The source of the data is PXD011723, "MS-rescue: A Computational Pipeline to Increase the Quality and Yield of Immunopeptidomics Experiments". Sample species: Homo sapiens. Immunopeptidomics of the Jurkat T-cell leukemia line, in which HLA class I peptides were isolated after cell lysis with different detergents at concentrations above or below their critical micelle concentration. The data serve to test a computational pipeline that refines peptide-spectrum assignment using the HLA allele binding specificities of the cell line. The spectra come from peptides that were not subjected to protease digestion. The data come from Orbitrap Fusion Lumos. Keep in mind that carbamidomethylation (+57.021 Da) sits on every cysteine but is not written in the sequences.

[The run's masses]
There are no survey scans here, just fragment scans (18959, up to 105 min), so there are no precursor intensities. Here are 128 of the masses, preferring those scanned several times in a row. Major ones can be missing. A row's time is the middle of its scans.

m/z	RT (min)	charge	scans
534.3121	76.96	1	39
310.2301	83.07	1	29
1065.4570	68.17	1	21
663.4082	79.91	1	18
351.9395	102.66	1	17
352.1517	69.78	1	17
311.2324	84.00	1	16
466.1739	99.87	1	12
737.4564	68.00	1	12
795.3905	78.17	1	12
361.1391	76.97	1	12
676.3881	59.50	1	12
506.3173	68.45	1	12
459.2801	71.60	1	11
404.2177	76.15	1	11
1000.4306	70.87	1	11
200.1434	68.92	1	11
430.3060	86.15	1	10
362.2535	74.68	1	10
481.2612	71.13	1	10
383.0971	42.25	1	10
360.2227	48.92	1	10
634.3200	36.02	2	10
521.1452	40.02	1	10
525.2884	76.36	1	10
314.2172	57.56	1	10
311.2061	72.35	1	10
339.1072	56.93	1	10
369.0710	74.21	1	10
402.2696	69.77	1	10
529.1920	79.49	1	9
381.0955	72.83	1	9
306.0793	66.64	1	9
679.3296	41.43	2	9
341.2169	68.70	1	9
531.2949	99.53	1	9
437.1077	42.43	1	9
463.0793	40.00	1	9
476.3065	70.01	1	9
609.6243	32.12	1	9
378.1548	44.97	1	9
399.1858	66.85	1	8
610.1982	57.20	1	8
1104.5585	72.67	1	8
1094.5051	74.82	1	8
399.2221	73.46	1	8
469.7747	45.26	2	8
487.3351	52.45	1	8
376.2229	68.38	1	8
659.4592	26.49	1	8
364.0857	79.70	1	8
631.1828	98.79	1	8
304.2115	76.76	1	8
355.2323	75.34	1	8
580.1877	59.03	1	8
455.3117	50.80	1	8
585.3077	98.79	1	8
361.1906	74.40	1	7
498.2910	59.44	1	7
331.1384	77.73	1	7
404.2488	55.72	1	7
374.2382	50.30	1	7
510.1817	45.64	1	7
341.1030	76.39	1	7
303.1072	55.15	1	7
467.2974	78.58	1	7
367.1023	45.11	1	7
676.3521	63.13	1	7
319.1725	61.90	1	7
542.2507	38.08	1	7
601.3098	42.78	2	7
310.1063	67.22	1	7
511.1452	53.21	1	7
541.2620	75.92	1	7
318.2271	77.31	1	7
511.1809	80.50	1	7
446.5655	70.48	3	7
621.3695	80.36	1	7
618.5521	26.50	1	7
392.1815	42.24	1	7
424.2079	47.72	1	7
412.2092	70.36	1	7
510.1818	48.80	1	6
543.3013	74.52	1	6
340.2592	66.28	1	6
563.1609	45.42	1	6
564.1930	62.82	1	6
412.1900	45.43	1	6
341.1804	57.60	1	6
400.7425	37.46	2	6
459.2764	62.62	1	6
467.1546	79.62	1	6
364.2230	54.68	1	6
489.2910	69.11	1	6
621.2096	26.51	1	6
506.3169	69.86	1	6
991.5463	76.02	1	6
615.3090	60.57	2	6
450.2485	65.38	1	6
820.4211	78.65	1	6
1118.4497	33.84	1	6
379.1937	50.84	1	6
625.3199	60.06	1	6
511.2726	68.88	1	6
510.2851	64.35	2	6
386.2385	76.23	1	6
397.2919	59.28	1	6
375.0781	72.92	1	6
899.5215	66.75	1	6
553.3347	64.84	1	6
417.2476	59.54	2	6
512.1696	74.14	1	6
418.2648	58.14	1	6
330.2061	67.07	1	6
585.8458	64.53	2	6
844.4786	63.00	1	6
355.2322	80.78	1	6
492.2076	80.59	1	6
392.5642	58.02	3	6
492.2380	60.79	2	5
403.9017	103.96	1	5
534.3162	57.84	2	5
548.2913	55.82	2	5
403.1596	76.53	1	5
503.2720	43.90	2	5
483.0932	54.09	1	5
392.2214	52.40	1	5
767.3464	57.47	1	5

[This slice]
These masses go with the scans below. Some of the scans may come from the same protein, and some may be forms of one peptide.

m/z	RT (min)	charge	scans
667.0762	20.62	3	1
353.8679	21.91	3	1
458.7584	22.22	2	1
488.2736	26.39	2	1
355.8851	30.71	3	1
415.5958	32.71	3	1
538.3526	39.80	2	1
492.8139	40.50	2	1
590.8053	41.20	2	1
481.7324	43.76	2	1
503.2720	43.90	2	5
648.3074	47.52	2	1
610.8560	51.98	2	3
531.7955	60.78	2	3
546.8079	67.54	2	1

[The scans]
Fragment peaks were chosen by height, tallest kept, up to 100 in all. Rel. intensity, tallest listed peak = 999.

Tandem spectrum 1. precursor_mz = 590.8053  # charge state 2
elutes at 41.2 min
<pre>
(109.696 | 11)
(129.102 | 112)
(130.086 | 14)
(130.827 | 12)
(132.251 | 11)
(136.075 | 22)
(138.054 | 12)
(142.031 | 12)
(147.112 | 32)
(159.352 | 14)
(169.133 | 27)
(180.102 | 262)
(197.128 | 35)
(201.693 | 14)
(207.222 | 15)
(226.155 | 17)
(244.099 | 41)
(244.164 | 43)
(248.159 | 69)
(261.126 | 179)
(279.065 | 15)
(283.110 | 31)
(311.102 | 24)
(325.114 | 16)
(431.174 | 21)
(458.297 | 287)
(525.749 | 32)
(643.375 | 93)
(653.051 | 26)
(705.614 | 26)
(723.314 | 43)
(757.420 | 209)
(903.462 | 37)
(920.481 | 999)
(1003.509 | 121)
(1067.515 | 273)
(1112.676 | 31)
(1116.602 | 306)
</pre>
Fragment ions: 147.112 [y1] | 248.159 [y2] | 458.297 [y4] | 643.375 [y6] | 757.420 [y7] | 920.481 [y8] | 1067.515 [y9] | 261.126 [b2] | 723.314 [b6] | 129.102 [y1-H2O] | 130.086 [y1-NH3] | 903.462 [y8-NH3] | 525.749 [y9-NH3 2+] | 197.128 [b2-CH4SO] | 283.110 [M[+15.9949]Y-CO internal] | 311.102 [M[+15.9949]Y internal] | 136.075 [immonium Y]
ID: IM[+15.9949]YNGQPITK [secure, 99%]
From: Protein RCC2 (RCC2, Q9P258)

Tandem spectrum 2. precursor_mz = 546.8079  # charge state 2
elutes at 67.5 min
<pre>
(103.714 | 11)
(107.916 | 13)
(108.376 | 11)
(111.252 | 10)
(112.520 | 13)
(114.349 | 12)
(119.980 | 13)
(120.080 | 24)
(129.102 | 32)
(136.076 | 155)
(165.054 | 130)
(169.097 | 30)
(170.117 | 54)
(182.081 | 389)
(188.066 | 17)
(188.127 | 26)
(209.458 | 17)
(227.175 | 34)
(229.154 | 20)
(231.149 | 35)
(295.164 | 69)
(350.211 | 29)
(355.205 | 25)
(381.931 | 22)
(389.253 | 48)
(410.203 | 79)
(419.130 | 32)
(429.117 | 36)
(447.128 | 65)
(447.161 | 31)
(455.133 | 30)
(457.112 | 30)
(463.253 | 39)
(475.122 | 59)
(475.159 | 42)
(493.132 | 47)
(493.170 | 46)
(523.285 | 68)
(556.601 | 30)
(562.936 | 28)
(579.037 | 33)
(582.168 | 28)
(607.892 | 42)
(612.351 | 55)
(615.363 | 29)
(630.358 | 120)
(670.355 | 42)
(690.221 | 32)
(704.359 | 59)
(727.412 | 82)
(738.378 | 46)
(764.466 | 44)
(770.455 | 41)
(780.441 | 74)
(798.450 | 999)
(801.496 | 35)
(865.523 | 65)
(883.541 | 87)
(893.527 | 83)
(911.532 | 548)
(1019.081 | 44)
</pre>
Fragment ions: 182.081 [y1] | 295.164 [y2] | 463.253 [y4] | 704.359 [y7] | 389.253 [b3] | 630.358 [b6] | 727.412 [b7] | 798.450 [b8] | 911.532 [b9] | 612.351 [b6-H2O] | 355.205 [b7-H2O 2+] | 780.441 [b8-H2O] | 893.527 [b9-H2O] | 770.455 [a8] | 883.541 [a9] | 169.097 [PA internal] | 410.203 [PGSPA internal] | 523.285 [PGSPAI internal] | 120.080 [immonium F] | 136.076 [immonium Y]
ID: KLFPGSPAIY [secure, 99%]
From: RANBP2-like and GRIP domain-containing protein 1 (RGPD1, P0DJD0) (or a close relative)

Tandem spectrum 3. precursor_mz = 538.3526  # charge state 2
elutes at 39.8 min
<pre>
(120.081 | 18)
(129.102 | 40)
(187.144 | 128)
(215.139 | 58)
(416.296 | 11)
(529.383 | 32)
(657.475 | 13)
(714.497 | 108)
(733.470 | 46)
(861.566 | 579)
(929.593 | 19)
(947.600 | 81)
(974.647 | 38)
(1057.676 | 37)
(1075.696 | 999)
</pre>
Fragment ions: 416.296 [y3] | 529.383 [y4] | 657.475 [y5] | 714.497 [y6] | 861.566 [y7] | 974.647 [y8] | 215.139 [b2] | 929.593 [b8] | 129.102 [y1-H2O] | 187.144 [a2] | 1075.696 [p] | 120.081 [immonium F]
ID: TIFGKIIRK [secure, 99%]
From: Adenosine 5'-monophosphoramidase HINT1 (HINT1, P49773)

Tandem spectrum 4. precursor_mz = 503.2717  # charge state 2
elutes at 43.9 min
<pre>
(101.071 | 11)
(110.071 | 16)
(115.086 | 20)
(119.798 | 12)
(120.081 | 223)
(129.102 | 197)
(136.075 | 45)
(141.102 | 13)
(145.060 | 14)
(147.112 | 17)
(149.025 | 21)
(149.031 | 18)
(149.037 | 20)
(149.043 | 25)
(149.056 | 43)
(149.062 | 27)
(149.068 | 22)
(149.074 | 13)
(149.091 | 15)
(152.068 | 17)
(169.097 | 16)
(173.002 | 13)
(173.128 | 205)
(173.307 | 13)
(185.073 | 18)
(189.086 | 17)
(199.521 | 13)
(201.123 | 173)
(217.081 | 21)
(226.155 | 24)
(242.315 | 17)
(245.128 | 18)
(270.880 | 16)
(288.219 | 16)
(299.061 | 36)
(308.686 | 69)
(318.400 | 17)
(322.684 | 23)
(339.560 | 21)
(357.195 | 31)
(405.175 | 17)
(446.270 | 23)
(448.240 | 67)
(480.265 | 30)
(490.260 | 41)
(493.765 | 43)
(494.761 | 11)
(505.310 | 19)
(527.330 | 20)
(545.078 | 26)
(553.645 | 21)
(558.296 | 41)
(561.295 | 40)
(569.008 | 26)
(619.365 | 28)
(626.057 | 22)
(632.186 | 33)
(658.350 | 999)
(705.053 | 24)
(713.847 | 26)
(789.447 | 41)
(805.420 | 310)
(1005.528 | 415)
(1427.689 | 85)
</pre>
Fragment ions: 147.112 [y1] | 490.260 [y4] | 561.295 [y5] | 658.350 [y6] | 805.420 [y7] | 201.123 [b2] | 129.102 [y1-H2O] | 173.128 [a2] | 494.761 [p-NH3 2+] | 1005.528 [p] | 141.102 [PA-CO internal] | 169.097 [PA internal] | 245.128 [FP internal] | 101.071 [immonium Q] | 120.081 [immonium F]
ID: SLFPASQQK [secure, 99%]
From: Zinc finger protein 558 (ZNF558, Q96NG5)

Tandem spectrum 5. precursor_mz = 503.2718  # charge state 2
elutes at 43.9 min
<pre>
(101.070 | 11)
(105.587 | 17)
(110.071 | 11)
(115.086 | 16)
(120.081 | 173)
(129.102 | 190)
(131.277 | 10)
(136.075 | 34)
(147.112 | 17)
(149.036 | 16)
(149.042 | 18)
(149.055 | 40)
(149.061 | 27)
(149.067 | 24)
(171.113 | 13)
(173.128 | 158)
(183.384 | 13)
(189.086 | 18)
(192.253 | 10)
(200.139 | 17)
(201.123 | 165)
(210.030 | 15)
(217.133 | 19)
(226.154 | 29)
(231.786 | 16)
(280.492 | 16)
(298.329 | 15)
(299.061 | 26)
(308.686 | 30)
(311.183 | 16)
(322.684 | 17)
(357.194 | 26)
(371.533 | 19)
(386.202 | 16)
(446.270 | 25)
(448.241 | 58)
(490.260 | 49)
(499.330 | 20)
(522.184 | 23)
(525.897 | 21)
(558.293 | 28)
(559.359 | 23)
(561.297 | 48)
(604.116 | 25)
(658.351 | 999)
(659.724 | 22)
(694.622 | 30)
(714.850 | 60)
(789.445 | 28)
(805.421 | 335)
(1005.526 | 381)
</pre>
Same precursor as scan 4 and at about the same time. The peaks in common include that scan's b2, y1, y4, y5, y6 and y7.
Fragment ions: 147.112 [y1] | 490.260 [y4] | 561.297 [y5] | 658.351 [y6] | 805.421 [y7] | 201.123 [b2] | 129.102 [y1-H2O] | 386.202 [y3-NH3] | 173.128 [a2] | 101.070 [immonium Q] | 120.081 [immonium F]
ID: SLFPASQQK [secure, 99%]
From: Zinc finger protein 558 (ZNF558, Q96NG5)

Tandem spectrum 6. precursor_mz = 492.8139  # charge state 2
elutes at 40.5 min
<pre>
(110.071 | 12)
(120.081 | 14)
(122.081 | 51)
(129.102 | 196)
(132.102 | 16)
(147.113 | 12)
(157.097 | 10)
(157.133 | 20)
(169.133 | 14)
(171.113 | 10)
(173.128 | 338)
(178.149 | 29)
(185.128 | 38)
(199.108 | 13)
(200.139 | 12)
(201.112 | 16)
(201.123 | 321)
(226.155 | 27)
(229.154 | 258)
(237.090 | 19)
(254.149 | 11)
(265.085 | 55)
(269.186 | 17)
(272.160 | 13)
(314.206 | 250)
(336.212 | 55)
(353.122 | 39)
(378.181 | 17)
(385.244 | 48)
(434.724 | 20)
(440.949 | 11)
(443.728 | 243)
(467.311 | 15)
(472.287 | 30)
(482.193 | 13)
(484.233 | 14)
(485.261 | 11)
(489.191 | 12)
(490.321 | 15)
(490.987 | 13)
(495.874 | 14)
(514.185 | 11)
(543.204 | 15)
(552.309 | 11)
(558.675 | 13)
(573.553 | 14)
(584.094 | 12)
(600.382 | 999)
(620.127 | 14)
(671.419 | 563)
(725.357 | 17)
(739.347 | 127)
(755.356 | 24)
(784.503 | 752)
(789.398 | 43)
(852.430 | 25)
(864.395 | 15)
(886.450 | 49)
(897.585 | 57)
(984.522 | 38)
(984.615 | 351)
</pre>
Fragment ions: 147.113 [y1] | 600.382 [y5] | 671.419 [y6] | 336.212 [y6 2+] | 784.503 [y7] | 897.585 [y8] | 201.123 [b2] | 314.206 [b3] | 385.244 [b4] | 129.102 [y1-H2O] | 173.128 [a2] | 984.615 [p] | 157.133 [LA-CO internal] | 185.128 [LA internal]
ID: SLLAPIRSK [probable, 90%]
From: Phosphatidylinositol polyphosphate 5-phosphatase type IV (INPP5E, Q9NRR6)

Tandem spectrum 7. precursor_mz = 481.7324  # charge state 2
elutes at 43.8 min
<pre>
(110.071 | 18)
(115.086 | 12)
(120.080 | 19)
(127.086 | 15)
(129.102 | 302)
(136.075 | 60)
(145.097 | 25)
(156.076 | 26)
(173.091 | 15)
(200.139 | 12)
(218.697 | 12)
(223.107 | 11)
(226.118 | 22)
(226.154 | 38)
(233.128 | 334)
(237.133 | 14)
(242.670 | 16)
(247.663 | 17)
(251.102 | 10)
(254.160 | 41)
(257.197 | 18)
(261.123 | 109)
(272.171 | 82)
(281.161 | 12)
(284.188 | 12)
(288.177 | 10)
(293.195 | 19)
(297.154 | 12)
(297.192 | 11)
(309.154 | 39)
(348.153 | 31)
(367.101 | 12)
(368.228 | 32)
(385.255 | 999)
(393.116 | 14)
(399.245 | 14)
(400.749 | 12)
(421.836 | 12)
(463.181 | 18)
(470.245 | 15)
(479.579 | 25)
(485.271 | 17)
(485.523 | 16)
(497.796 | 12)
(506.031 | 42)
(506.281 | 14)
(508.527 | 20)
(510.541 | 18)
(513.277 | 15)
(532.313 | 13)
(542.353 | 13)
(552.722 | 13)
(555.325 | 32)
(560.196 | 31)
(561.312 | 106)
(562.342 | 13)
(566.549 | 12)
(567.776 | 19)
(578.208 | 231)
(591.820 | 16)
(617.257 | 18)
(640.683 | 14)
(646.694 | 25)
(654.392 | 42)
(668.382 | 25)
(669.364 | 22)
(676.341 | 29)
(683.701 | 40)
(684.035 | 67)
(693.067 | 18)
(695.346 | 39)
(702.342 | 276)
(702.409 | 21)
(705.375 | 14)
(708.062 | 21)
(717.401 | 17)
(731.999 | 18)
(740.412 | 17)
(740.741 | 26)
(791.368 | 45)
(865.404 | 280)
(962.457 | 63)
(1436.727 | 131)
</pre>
Fragment ions: 385.255 [y3] | 702.342 [y6] | 865.404 [y7] | 261.123 [b2] | 348.153 [b3] | 463.181 [b4] | 578.208 [b5] | 368.228 [y3-NH3] | 560.196 [b5-H2O] | 233.128 [a2] | 962.457 [p] | 223.107 [YS-CO internal] | 251.102 [YS internal] | 254.160 [PR internal] | 136.075 [immonium Y]
ID: PYSDDPRL [probable, 95%]
From: Lethal(2) giant larvae protein homolog 1 (LLGL1, Q15334) (or a close relative)

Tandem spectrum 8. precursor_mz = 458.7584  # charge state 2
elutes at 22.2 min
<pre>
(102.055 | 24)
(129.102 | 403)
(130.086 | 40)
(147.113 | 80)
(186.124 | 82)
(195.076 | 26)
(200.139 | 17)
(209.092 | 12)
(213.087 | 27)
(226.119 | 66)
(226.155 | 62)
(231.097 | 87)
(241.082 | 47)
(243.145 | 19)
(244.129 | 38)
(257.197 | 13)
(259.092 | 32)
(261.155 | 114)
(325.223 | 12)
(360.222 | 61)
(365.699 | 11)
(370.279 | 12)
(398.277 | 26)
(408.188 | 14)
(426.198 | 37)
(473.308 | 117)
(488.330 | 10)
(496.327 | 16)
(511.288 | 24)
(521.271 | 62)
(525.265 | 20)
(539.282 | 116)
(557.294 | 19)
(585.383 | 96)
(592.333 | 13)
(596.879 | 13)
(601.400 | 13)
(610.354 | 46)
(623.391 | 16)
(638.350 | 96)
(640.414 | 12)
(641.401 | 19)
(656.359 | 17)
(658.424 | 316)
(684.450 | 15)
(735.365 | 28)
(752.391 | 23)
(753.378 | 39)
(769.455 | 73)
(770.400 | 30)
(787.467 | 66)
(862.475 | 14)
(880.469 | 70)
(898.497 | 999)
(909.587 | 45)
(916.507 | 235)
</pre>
Fragment ions: 147.113 [y1] | 261.155 [y2] | 360.222 [y3] | 473.308 [y4] | 601.400 [y5] | 658.424 [y6] | 787.467 [y7] | 259.092 [b2] | 557.294 [b5] | 656.359 [b6] | 770.400 [b7] | 129.102 [y1-H2O] | 130.086 [y1-NH3] | 243.145 [y2-H2O] | 244.129 [y2-NH3] | 641.401 [y6-NH3] | 769.455 [y7-H2O] | 241.082 [b2-H2O] | 426.198 [b4-H2O] | 539.282 [b5-H2O] | 638.350 [b6-H2O] | 752.391 [b7-H2O] | 753.378 [b7-NH3] | 102.055 [a1] | 231.097 [a2] | 916.507 [p] | 398.277 [GKLV internal]
ID: EEGKLVNK [secure, 99%]
From: NADH dehydrogenase [ubiquinone] 1 alpha subcomplex subunit 8 (NDUFA8, P51970)

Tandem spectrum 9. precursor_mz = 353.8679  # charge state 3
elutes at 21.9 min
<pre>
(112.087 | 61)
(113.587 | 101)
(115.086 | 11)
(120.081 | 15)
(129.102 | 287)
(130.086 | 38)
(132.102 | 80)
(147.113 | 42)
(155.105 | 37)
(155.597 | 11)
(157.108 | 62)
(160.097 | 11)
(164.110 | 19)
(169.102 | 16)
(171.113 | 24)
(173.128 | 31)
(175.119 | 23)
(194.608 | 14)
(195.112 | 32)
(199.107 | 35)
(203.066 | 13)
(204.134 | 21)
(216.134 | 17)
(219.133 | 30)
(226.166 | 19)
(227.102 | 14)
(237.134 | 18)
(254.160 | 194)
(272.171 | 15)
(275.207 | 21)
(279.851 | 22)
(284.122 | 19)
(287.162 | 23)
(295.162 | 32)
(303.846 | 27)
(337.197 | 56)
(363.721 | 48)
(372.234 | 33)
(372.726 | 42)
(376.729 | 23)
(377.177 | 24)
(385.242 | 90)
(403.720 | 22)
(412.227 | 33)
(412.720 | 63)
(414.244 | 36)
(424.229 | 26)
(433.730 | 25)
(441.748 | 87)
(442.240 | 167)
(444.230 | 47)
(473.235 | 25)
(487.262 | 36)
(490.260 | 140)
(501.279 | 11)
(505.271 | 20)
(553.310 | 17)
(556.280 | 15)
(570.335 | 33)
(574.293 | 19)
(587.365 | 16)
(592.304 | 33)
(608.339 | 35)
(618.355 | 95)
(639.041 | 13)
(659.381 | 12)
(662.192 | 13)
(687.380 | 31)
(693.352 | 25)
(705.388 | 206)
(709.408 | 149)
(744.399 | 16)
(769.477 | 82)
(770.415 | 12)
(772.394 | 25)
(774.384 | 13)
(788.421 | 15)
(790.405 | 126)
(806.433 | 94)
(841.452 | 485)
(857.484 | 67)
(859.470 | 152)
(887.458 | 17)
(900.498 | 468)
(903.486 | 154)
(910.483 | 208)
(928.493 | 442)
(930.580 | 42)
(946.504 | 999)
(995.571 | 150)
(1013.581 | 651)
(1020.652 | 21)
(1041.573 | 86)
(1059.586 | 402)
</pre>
Fragment ions: 132.102 [y1] | 219.133 [y2] | 490.260 [y4] | 618.355 [y5] | 705.388 [y6] | 806.433 [y7] | 403.720 [y7 2+] | 903.486 [y8] | 254.160 [b2] | 442.240 [b4] | 570.335 [b5] | 363.721 [b6 2+] | 928.493 [b8] | 473.235 [y4-NH3] | 687.380 [y6-H2O] | 788.421 [y7-H2O] | 237.134 [b2-NH3] | 337.197 [b3-H2O] | 169.102 [b3-H2O 2+] | 424.229 [b4-H2O] | 553.310 [b5-NH3] | 709.408 [b6-NH3] | 412.227 [b7-H2O 2+] | 412.720 [b7-NH3 2+] | 910.483 [b8-H2O] | 226.166 [a2] | 414.244 [a4] | 900.498 [a8] | 1059.586 [p] | 372.234 [SKR internal] | 487.262 [SKRD internal] | 112.087 [immonium R-NH3]
ID: RPTSKRDSL [secure, 99%]
From: Replication factor C subunit 1 (RFC1, P35251)

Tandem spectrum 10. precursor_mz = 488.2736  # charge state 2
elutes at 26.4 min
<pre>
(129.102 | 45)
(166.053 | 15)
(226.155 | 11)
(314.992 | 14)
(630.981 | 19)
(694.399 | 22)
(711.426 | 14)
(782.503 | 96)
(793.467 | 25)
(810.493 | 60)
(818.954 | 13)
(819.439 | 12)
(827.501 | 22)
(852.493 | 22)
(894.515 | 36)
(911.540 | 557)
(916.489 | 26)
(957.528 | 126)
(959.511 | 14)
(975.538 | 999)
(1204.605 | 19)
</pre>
Fragment ions: 166.053 [y1] | 819.439 [y7] | 711.426 [b6] | 810.493 [b7] | 694.399 [b6-NH3] | 793.467 [b7-NH3] | 782.503 [a7] | 975.538 [p]
ID: RPRSTLVM[+15.9949] [probable, 90%]
From: FGFR1 oncogene partner 2 (FGFR1OP2, Q9NVK5)

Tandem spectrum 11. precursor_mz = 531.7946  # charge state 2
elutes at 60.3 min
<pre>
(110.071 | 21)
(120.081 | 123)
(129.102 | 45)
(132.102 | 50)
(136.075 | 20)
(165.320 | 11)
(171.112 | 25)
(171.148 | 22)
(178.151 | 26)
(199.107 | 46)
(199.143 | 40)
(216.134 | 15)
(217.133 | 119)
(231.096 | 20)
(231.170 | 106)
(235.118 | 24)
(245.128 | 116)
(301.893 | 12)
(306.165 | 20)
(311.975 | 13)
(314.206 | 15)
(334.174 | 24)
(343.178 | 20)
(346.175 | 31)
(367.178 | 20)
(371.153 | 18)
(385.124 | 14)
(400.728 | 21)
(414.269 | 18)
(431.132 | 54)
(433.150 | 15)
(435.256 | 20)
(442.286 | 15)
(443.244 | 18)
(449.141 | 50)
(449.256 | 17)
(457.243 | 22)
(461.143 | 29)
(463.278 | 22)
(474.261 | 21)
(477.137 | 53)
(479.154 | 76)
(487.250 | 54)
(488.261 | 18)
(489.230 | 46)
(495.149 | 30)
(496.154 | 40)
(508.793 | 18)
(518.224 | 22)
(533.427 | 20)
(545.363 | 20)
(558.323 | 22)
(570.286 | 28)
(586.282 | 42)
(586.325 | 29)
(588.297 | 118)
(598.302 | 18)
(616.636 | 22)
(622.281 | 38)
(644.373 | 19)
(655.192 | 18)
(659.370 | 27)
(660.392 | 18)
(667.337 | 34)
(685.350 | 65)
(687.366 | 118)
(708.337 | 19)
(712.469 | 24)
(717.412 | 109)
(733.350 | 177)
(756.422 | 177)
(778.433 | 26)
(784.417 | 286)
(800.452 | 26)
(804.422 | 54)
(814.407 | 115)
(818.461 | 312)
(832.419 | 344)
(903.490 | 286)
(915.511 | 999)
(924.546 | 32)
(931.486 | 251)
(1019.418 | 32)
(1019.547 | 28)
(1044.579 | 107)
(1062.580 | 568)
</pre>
Fragment ions: 132.102 [y1] | 231.170 [y2] | 545.363 [y5] | 660.392 [y6] | 717.412 [y7] | 818.461 [y8] | 915.511 [y9] | 245.128 [b2] | 346.175 [b3] | 518.224 [b5] | 733.350 [b7] | 367.178 [b7 2+] | 832.419 [b8] | 931.486 [b9] | 800.452 [y8-H2O] | 400.728 [y8-H2O 2+] | 449.256 [y9-H2O 2+] | 814.407 [b8-H2O] | 457.243 [b9-H2O 2+] | 217.133 [a2] | 804.422 [a8] | 903.490 [a9] | 1062.580 [p] | 171.112 [PT-CO internal] | 171.148 [VV-CO internal] | 199.107 [PT internal] | 199.143 [VV internal] | 216.134 [SK internal] | 371.153 [PTGD internal] | 414.269 [SKVV internal] | 586.282 [PTGDSK internal] | 120.081 [immonium F]
ID: FPTGDSKVVL [secure, 99%]
From: DNA-directed RNA polymerase II subunit RPB1 (POLR2A, P24928)

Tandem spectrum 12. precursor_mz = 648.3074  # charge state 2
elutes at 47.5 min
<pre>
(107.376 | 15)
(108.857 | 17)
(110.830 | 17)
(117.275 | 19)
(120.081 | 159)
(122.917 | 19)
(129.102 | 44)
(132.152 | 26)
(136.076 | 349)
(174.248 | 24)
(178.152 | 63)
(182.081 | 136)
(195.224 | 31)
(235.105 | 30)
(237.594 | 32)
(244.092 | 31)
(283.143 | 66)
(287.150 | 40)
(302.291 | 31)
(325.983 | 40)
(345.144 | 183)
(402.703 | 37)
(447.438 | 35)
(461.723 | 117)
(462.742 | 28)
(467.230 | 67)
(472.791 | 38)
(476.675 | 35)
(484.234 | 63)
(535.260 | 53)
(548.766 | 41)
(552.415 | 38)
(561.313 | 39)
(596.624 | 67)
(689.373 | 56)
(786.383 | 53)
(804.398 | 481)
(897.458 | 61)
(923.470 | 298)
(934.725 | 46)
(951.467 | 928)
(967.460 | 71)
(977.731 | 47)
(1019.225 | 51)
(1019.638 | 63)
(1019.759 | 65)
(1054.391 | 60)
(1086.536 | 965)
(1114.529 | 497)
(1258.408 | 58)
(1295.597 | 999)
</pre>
Fragment ions: 182.081 [y1] | 345.144 [y2] | 561.313 [b4] | 689.373 [b6] | 804.398 [b7] | 402.703 [b7 2+] | 951.467 [b8] | 1114.529 [b9] | 287.150 [b2-NH3] | 786.383 [b7-H2O] | 467.230 [b8-H2O 2+] | 548.766 [b9-H2O 2+] | 923.470 [a8] | 1086.536 [a9] | 1295.597 [p] | 244.092 [AGD internal] | 120.081 [immonium F] | 136.076 [immonium Y]
ID: FRKEAGDFYY [secure, 99%]
From: Transcription factor 20 (TCF20, Q9UGU0)

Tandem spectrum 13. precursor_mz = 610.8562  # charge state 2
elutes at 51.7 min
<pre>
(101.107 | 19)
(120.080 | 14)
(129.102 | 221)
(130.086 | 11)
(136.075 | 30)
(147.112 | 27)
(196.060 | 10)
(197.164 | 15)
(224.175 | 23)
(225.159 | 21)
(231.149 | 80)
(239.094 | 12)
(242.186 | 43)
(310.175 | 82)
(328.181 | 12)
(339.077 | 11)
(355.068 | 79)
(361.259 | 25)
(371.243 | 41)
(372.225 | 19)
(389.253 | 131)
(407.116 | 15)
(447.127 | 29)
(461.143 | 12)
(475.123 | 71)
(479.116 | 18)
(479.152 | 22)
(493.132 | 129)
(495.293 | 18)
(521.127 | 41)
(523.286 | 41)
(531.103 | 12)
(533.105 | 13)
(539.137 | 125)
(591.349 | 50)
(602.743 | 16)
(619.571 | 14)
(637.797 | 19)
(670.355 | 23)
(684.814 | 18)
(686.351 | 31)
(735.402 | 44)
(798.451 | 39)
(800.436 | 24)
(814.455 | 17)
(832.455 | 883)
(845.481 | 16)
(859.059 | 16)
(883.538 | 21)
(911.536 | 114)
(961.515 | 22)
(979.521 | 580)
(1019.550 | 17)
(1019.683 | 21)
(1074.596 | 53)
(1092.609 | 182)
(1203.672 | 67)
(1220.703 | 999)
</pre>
Against scan 2, this peptide measures about 128.10 Da heavier. The peaks in common include that scan's b3, b8 and b9. Moved by the same mass: that scan's y1 to 310.175 (y2 here), y4 to 591.349 (y5 here), y7 to 832.455 (y8 here).
Fragment ions: 147.112 [y1] | 310.175 [y2] | 591.349 [y5] | 735.402 [y7] | 832.455 [y8] | 979.521 [y9] | 1092.609 [y10] | 242.186 [b2] | 389.253 [b3] | 798.451 [b8] | 911.536 [b9] | 1074.596 [b10] | 129.102 [y1-H2O] | 130.086 [y1-NH3] | 961.515 [y9-H2O] | 224.175 [b2-H2O] | 225.159 [b2-NH3] | 371.243 [b3-H2O] | 372.225 [b3-NH3] | 101.107 [a1] | 361.259 [a3] | 883.538 [a9] | 1220.703 [p] | 523.286 [PGSPAI internal] | 120.080 [immonium F] | 136.075 [immonium Y]
ID: KLFPGSPAIYK [secure, 99%]
From: RANBP2-like and GRIP domain-containing protein 1 (RGPD1, P0DJD0) (or a close relative)

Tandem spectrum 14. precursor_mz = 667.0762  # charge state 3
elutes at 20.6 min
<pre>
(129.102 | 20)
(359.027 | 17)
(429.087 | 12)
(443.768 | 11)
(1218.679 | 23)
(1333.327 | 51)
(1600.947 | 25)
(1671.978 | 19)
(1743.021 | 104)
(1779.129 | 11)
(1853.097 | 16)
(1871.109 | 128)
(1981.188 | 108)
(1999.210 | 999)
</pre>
Fragment ions: 1600.947 [y16] | 1671.978 [y17] | 1743.021 [y18] | 1871.109 [y19] | 129.102 [b2 2+] | 1853.097 [b19] | 1999.210 [p]
ID: KKAAGAGKVTKSAQKAQKAK [probable, 90%]
From: Elongation factor 1-alpha 1 (EEF1A1, P68104) (or a close relative)

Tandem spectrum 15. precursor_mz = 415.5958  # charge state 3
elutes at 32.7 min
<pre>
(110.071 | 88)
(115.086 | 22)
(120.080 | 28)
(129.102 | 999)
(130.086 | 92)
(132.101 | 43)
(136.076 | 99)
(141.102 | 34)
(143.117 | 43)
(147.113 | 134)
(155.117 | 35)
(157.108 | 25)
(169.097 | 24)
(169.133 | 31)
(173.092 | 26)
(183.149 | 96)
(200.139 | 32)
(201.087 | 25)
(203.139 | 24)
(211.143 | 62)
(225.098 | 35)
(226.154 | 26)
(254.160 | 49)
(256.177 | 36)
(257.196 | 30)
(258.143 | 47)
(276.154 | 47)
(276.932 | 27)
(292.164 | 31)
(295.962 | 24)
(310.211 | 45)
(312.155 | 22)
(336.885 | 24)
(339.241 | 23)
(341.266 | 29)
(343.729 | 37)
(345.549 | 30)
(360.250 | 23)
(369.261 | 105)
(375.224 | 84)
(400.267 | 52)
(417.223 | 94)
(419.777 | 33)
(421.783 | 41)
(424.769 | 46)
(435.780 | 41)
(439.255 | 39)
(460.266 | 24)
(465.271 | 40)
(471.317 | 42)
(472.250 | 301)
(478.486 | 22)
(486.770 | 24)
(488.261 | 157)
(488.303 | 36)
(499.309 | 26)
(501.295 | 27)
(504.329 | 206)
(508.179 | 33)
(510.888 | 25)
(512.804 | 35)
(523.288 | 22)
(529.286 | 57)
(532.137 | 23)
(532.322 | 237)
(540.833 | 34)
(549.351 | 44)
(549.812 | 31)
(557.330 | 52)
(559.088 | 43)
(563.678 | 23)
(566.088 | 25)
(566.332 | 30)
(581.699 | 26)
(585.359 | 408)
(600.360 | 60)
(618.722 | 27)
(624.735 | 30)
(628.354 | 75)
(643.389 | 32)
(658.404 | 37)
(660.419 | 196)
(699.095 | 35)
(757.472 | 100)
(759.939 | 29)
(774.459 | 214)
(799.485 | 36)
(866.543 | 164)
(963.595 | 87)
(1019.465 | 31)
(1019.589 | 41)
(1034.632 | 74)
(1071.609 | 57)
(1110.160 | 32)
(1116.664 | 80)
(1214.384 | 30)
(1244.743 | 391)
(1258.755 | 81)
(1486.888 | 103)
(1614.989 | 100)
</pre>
Fragment ions: 147.113 [y1] | 276.154 [y2] | 375.224 [y3] | 488.303 [y4] | 585.359 [y5] | 256.177 [b2] | 369.261 [b3] | 532.322 [b4] | 660.419 [b5] | 757.472 [b6] | 435.780 [b7 2+] | 129.102 [y1-H2O] | 130.086 [y1-NH3] | 258.143 [y2-H2O] | 120.080 [b2-NH3 2+] | 643.389 [b5-NH3] | 540.833 [b9-H2O 2+] | 341.266 [a3] | 504.329 [a4] | 310.211 [PIV internal] | 339.241 [KPI internal] | 439.255 [PIVE internal] | 136.076 [immonium Y]
ID: RVIYKPIVEK [secure, 99%]
From: N-acetyltransferase ESCO2 (ESCO2, Q56NI9)

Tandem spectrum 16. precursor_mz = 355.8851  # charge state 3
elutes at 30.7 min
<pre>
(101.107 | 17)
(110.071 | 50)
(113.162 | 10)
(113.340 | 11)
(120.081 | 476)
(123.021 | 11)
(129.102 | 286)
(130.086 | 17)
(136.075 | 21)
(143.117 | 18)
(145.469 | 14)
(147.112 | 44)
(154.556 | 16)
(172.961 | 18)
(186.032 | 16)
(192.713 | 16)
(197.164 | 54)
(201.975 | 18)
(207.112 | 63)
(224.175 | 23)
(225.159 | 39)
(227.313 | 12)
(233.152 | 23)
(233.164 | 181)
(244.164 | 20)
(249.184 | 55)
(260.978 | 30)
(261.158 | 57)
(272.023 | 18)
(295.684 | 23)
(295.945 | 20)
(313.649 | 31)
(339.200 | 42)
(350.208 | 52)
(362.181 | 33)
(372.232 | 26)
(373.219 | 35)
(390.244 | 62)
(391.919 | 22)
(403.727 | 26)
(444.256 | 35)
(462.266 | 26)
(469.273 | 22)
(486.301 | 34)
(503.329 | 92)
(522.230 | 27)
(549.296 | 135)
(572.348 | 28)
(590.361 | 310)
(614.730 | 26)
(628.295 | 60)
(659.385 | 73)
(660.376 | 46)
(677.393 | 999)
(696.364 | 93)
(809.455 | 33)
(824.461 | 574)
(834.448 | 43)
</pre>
Fragment ions: 147.112 [y1] | 390.244 [y3] | 503.329 [y4] | 590.361 [y5] | 295.684 [y5 2+] | 677.393 [y6] | 339.200 [y6 2+] | 824.461 [y7] | 469.273 [y8 2+] | 129.102 [y1-H2O] | 130.086 [y1-NH3] | 372.232 [y3-H2O] | 373.219 [y3-NH3] | 486.301 [y4-NH3] | 572.348 [y5-H2O] | 403.727 [y7-H2O 2+] | 224.175 [b2-H2O] | 225.159 [b2-NH3] | 101.107 [a1] | 350.208 [p-NH3 3+] | 233.164 [LF-CO internal] | 261.158 [LF internal] | 444.256 [SSLR internal] | 120.081 [immonium F]
ID: KLFSSLRSK [secure, 99%]
From: ATP-binding cassette sub-family C member 4 (ABCC4, O15439)

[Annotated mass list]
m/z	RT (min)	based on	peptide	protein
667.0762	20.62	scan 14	KKAAGAGKVTKSAQKAQKAK	EEF1A1 (or a close relative)
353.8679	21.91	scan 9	RPTSKRDSL	RFC1
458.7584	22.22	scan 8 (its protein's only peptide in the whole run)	EEGKLVNK	NDUFA8 (rests on one peptide)
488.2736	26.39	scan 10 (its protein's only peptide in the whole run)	RPRSTLVM[+15.9949]	FGFR1OP2 (rests on one peptide)
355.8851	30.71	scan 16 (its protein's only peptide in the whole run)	KLFSSLRSK	ABCC4 (rests on one peptide)
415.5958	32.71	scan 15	RVIYKPIVEK	ESCO2
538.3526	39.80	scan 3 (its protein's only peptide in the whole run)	TIFGKIIRK	HINT1 (rests on one peptide)
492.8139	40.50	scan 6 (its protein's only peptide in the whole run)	SLLAPIRSK	INPP5E (rests on one peptide)
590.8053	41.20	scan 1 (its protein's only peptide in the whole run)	IM[+15.9949]YNGQPITK	RCC2 (rests on one peptide)
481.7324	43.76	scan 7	PYSDDPRL	LLGL1 (or a close relative)
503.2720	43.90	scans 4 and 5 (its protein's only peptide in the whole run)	SLFPASQQK	ZNF558 (rests on one peptide)
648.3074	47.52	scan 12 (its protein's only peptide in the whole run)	FRKEAGDFYY	TCF20 (rests on one peptide)
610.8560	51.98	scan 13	KLFPGSPAIYK	RGPD1 (or a close relative)
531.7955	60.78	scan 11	FPTGDSKVVL	POLR2A
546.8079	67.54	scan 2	KLFPGSPAIY	RGPD1 (or a close relative)

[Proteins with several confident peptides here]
- Scans 2 and 13: 2 peptides of RANBP2-like and GRIP domain-containing protein 1 (RGPD1, P0DJD0). These scans cover residues 114-124 of its 1748 residues. Each could also come from a close relative.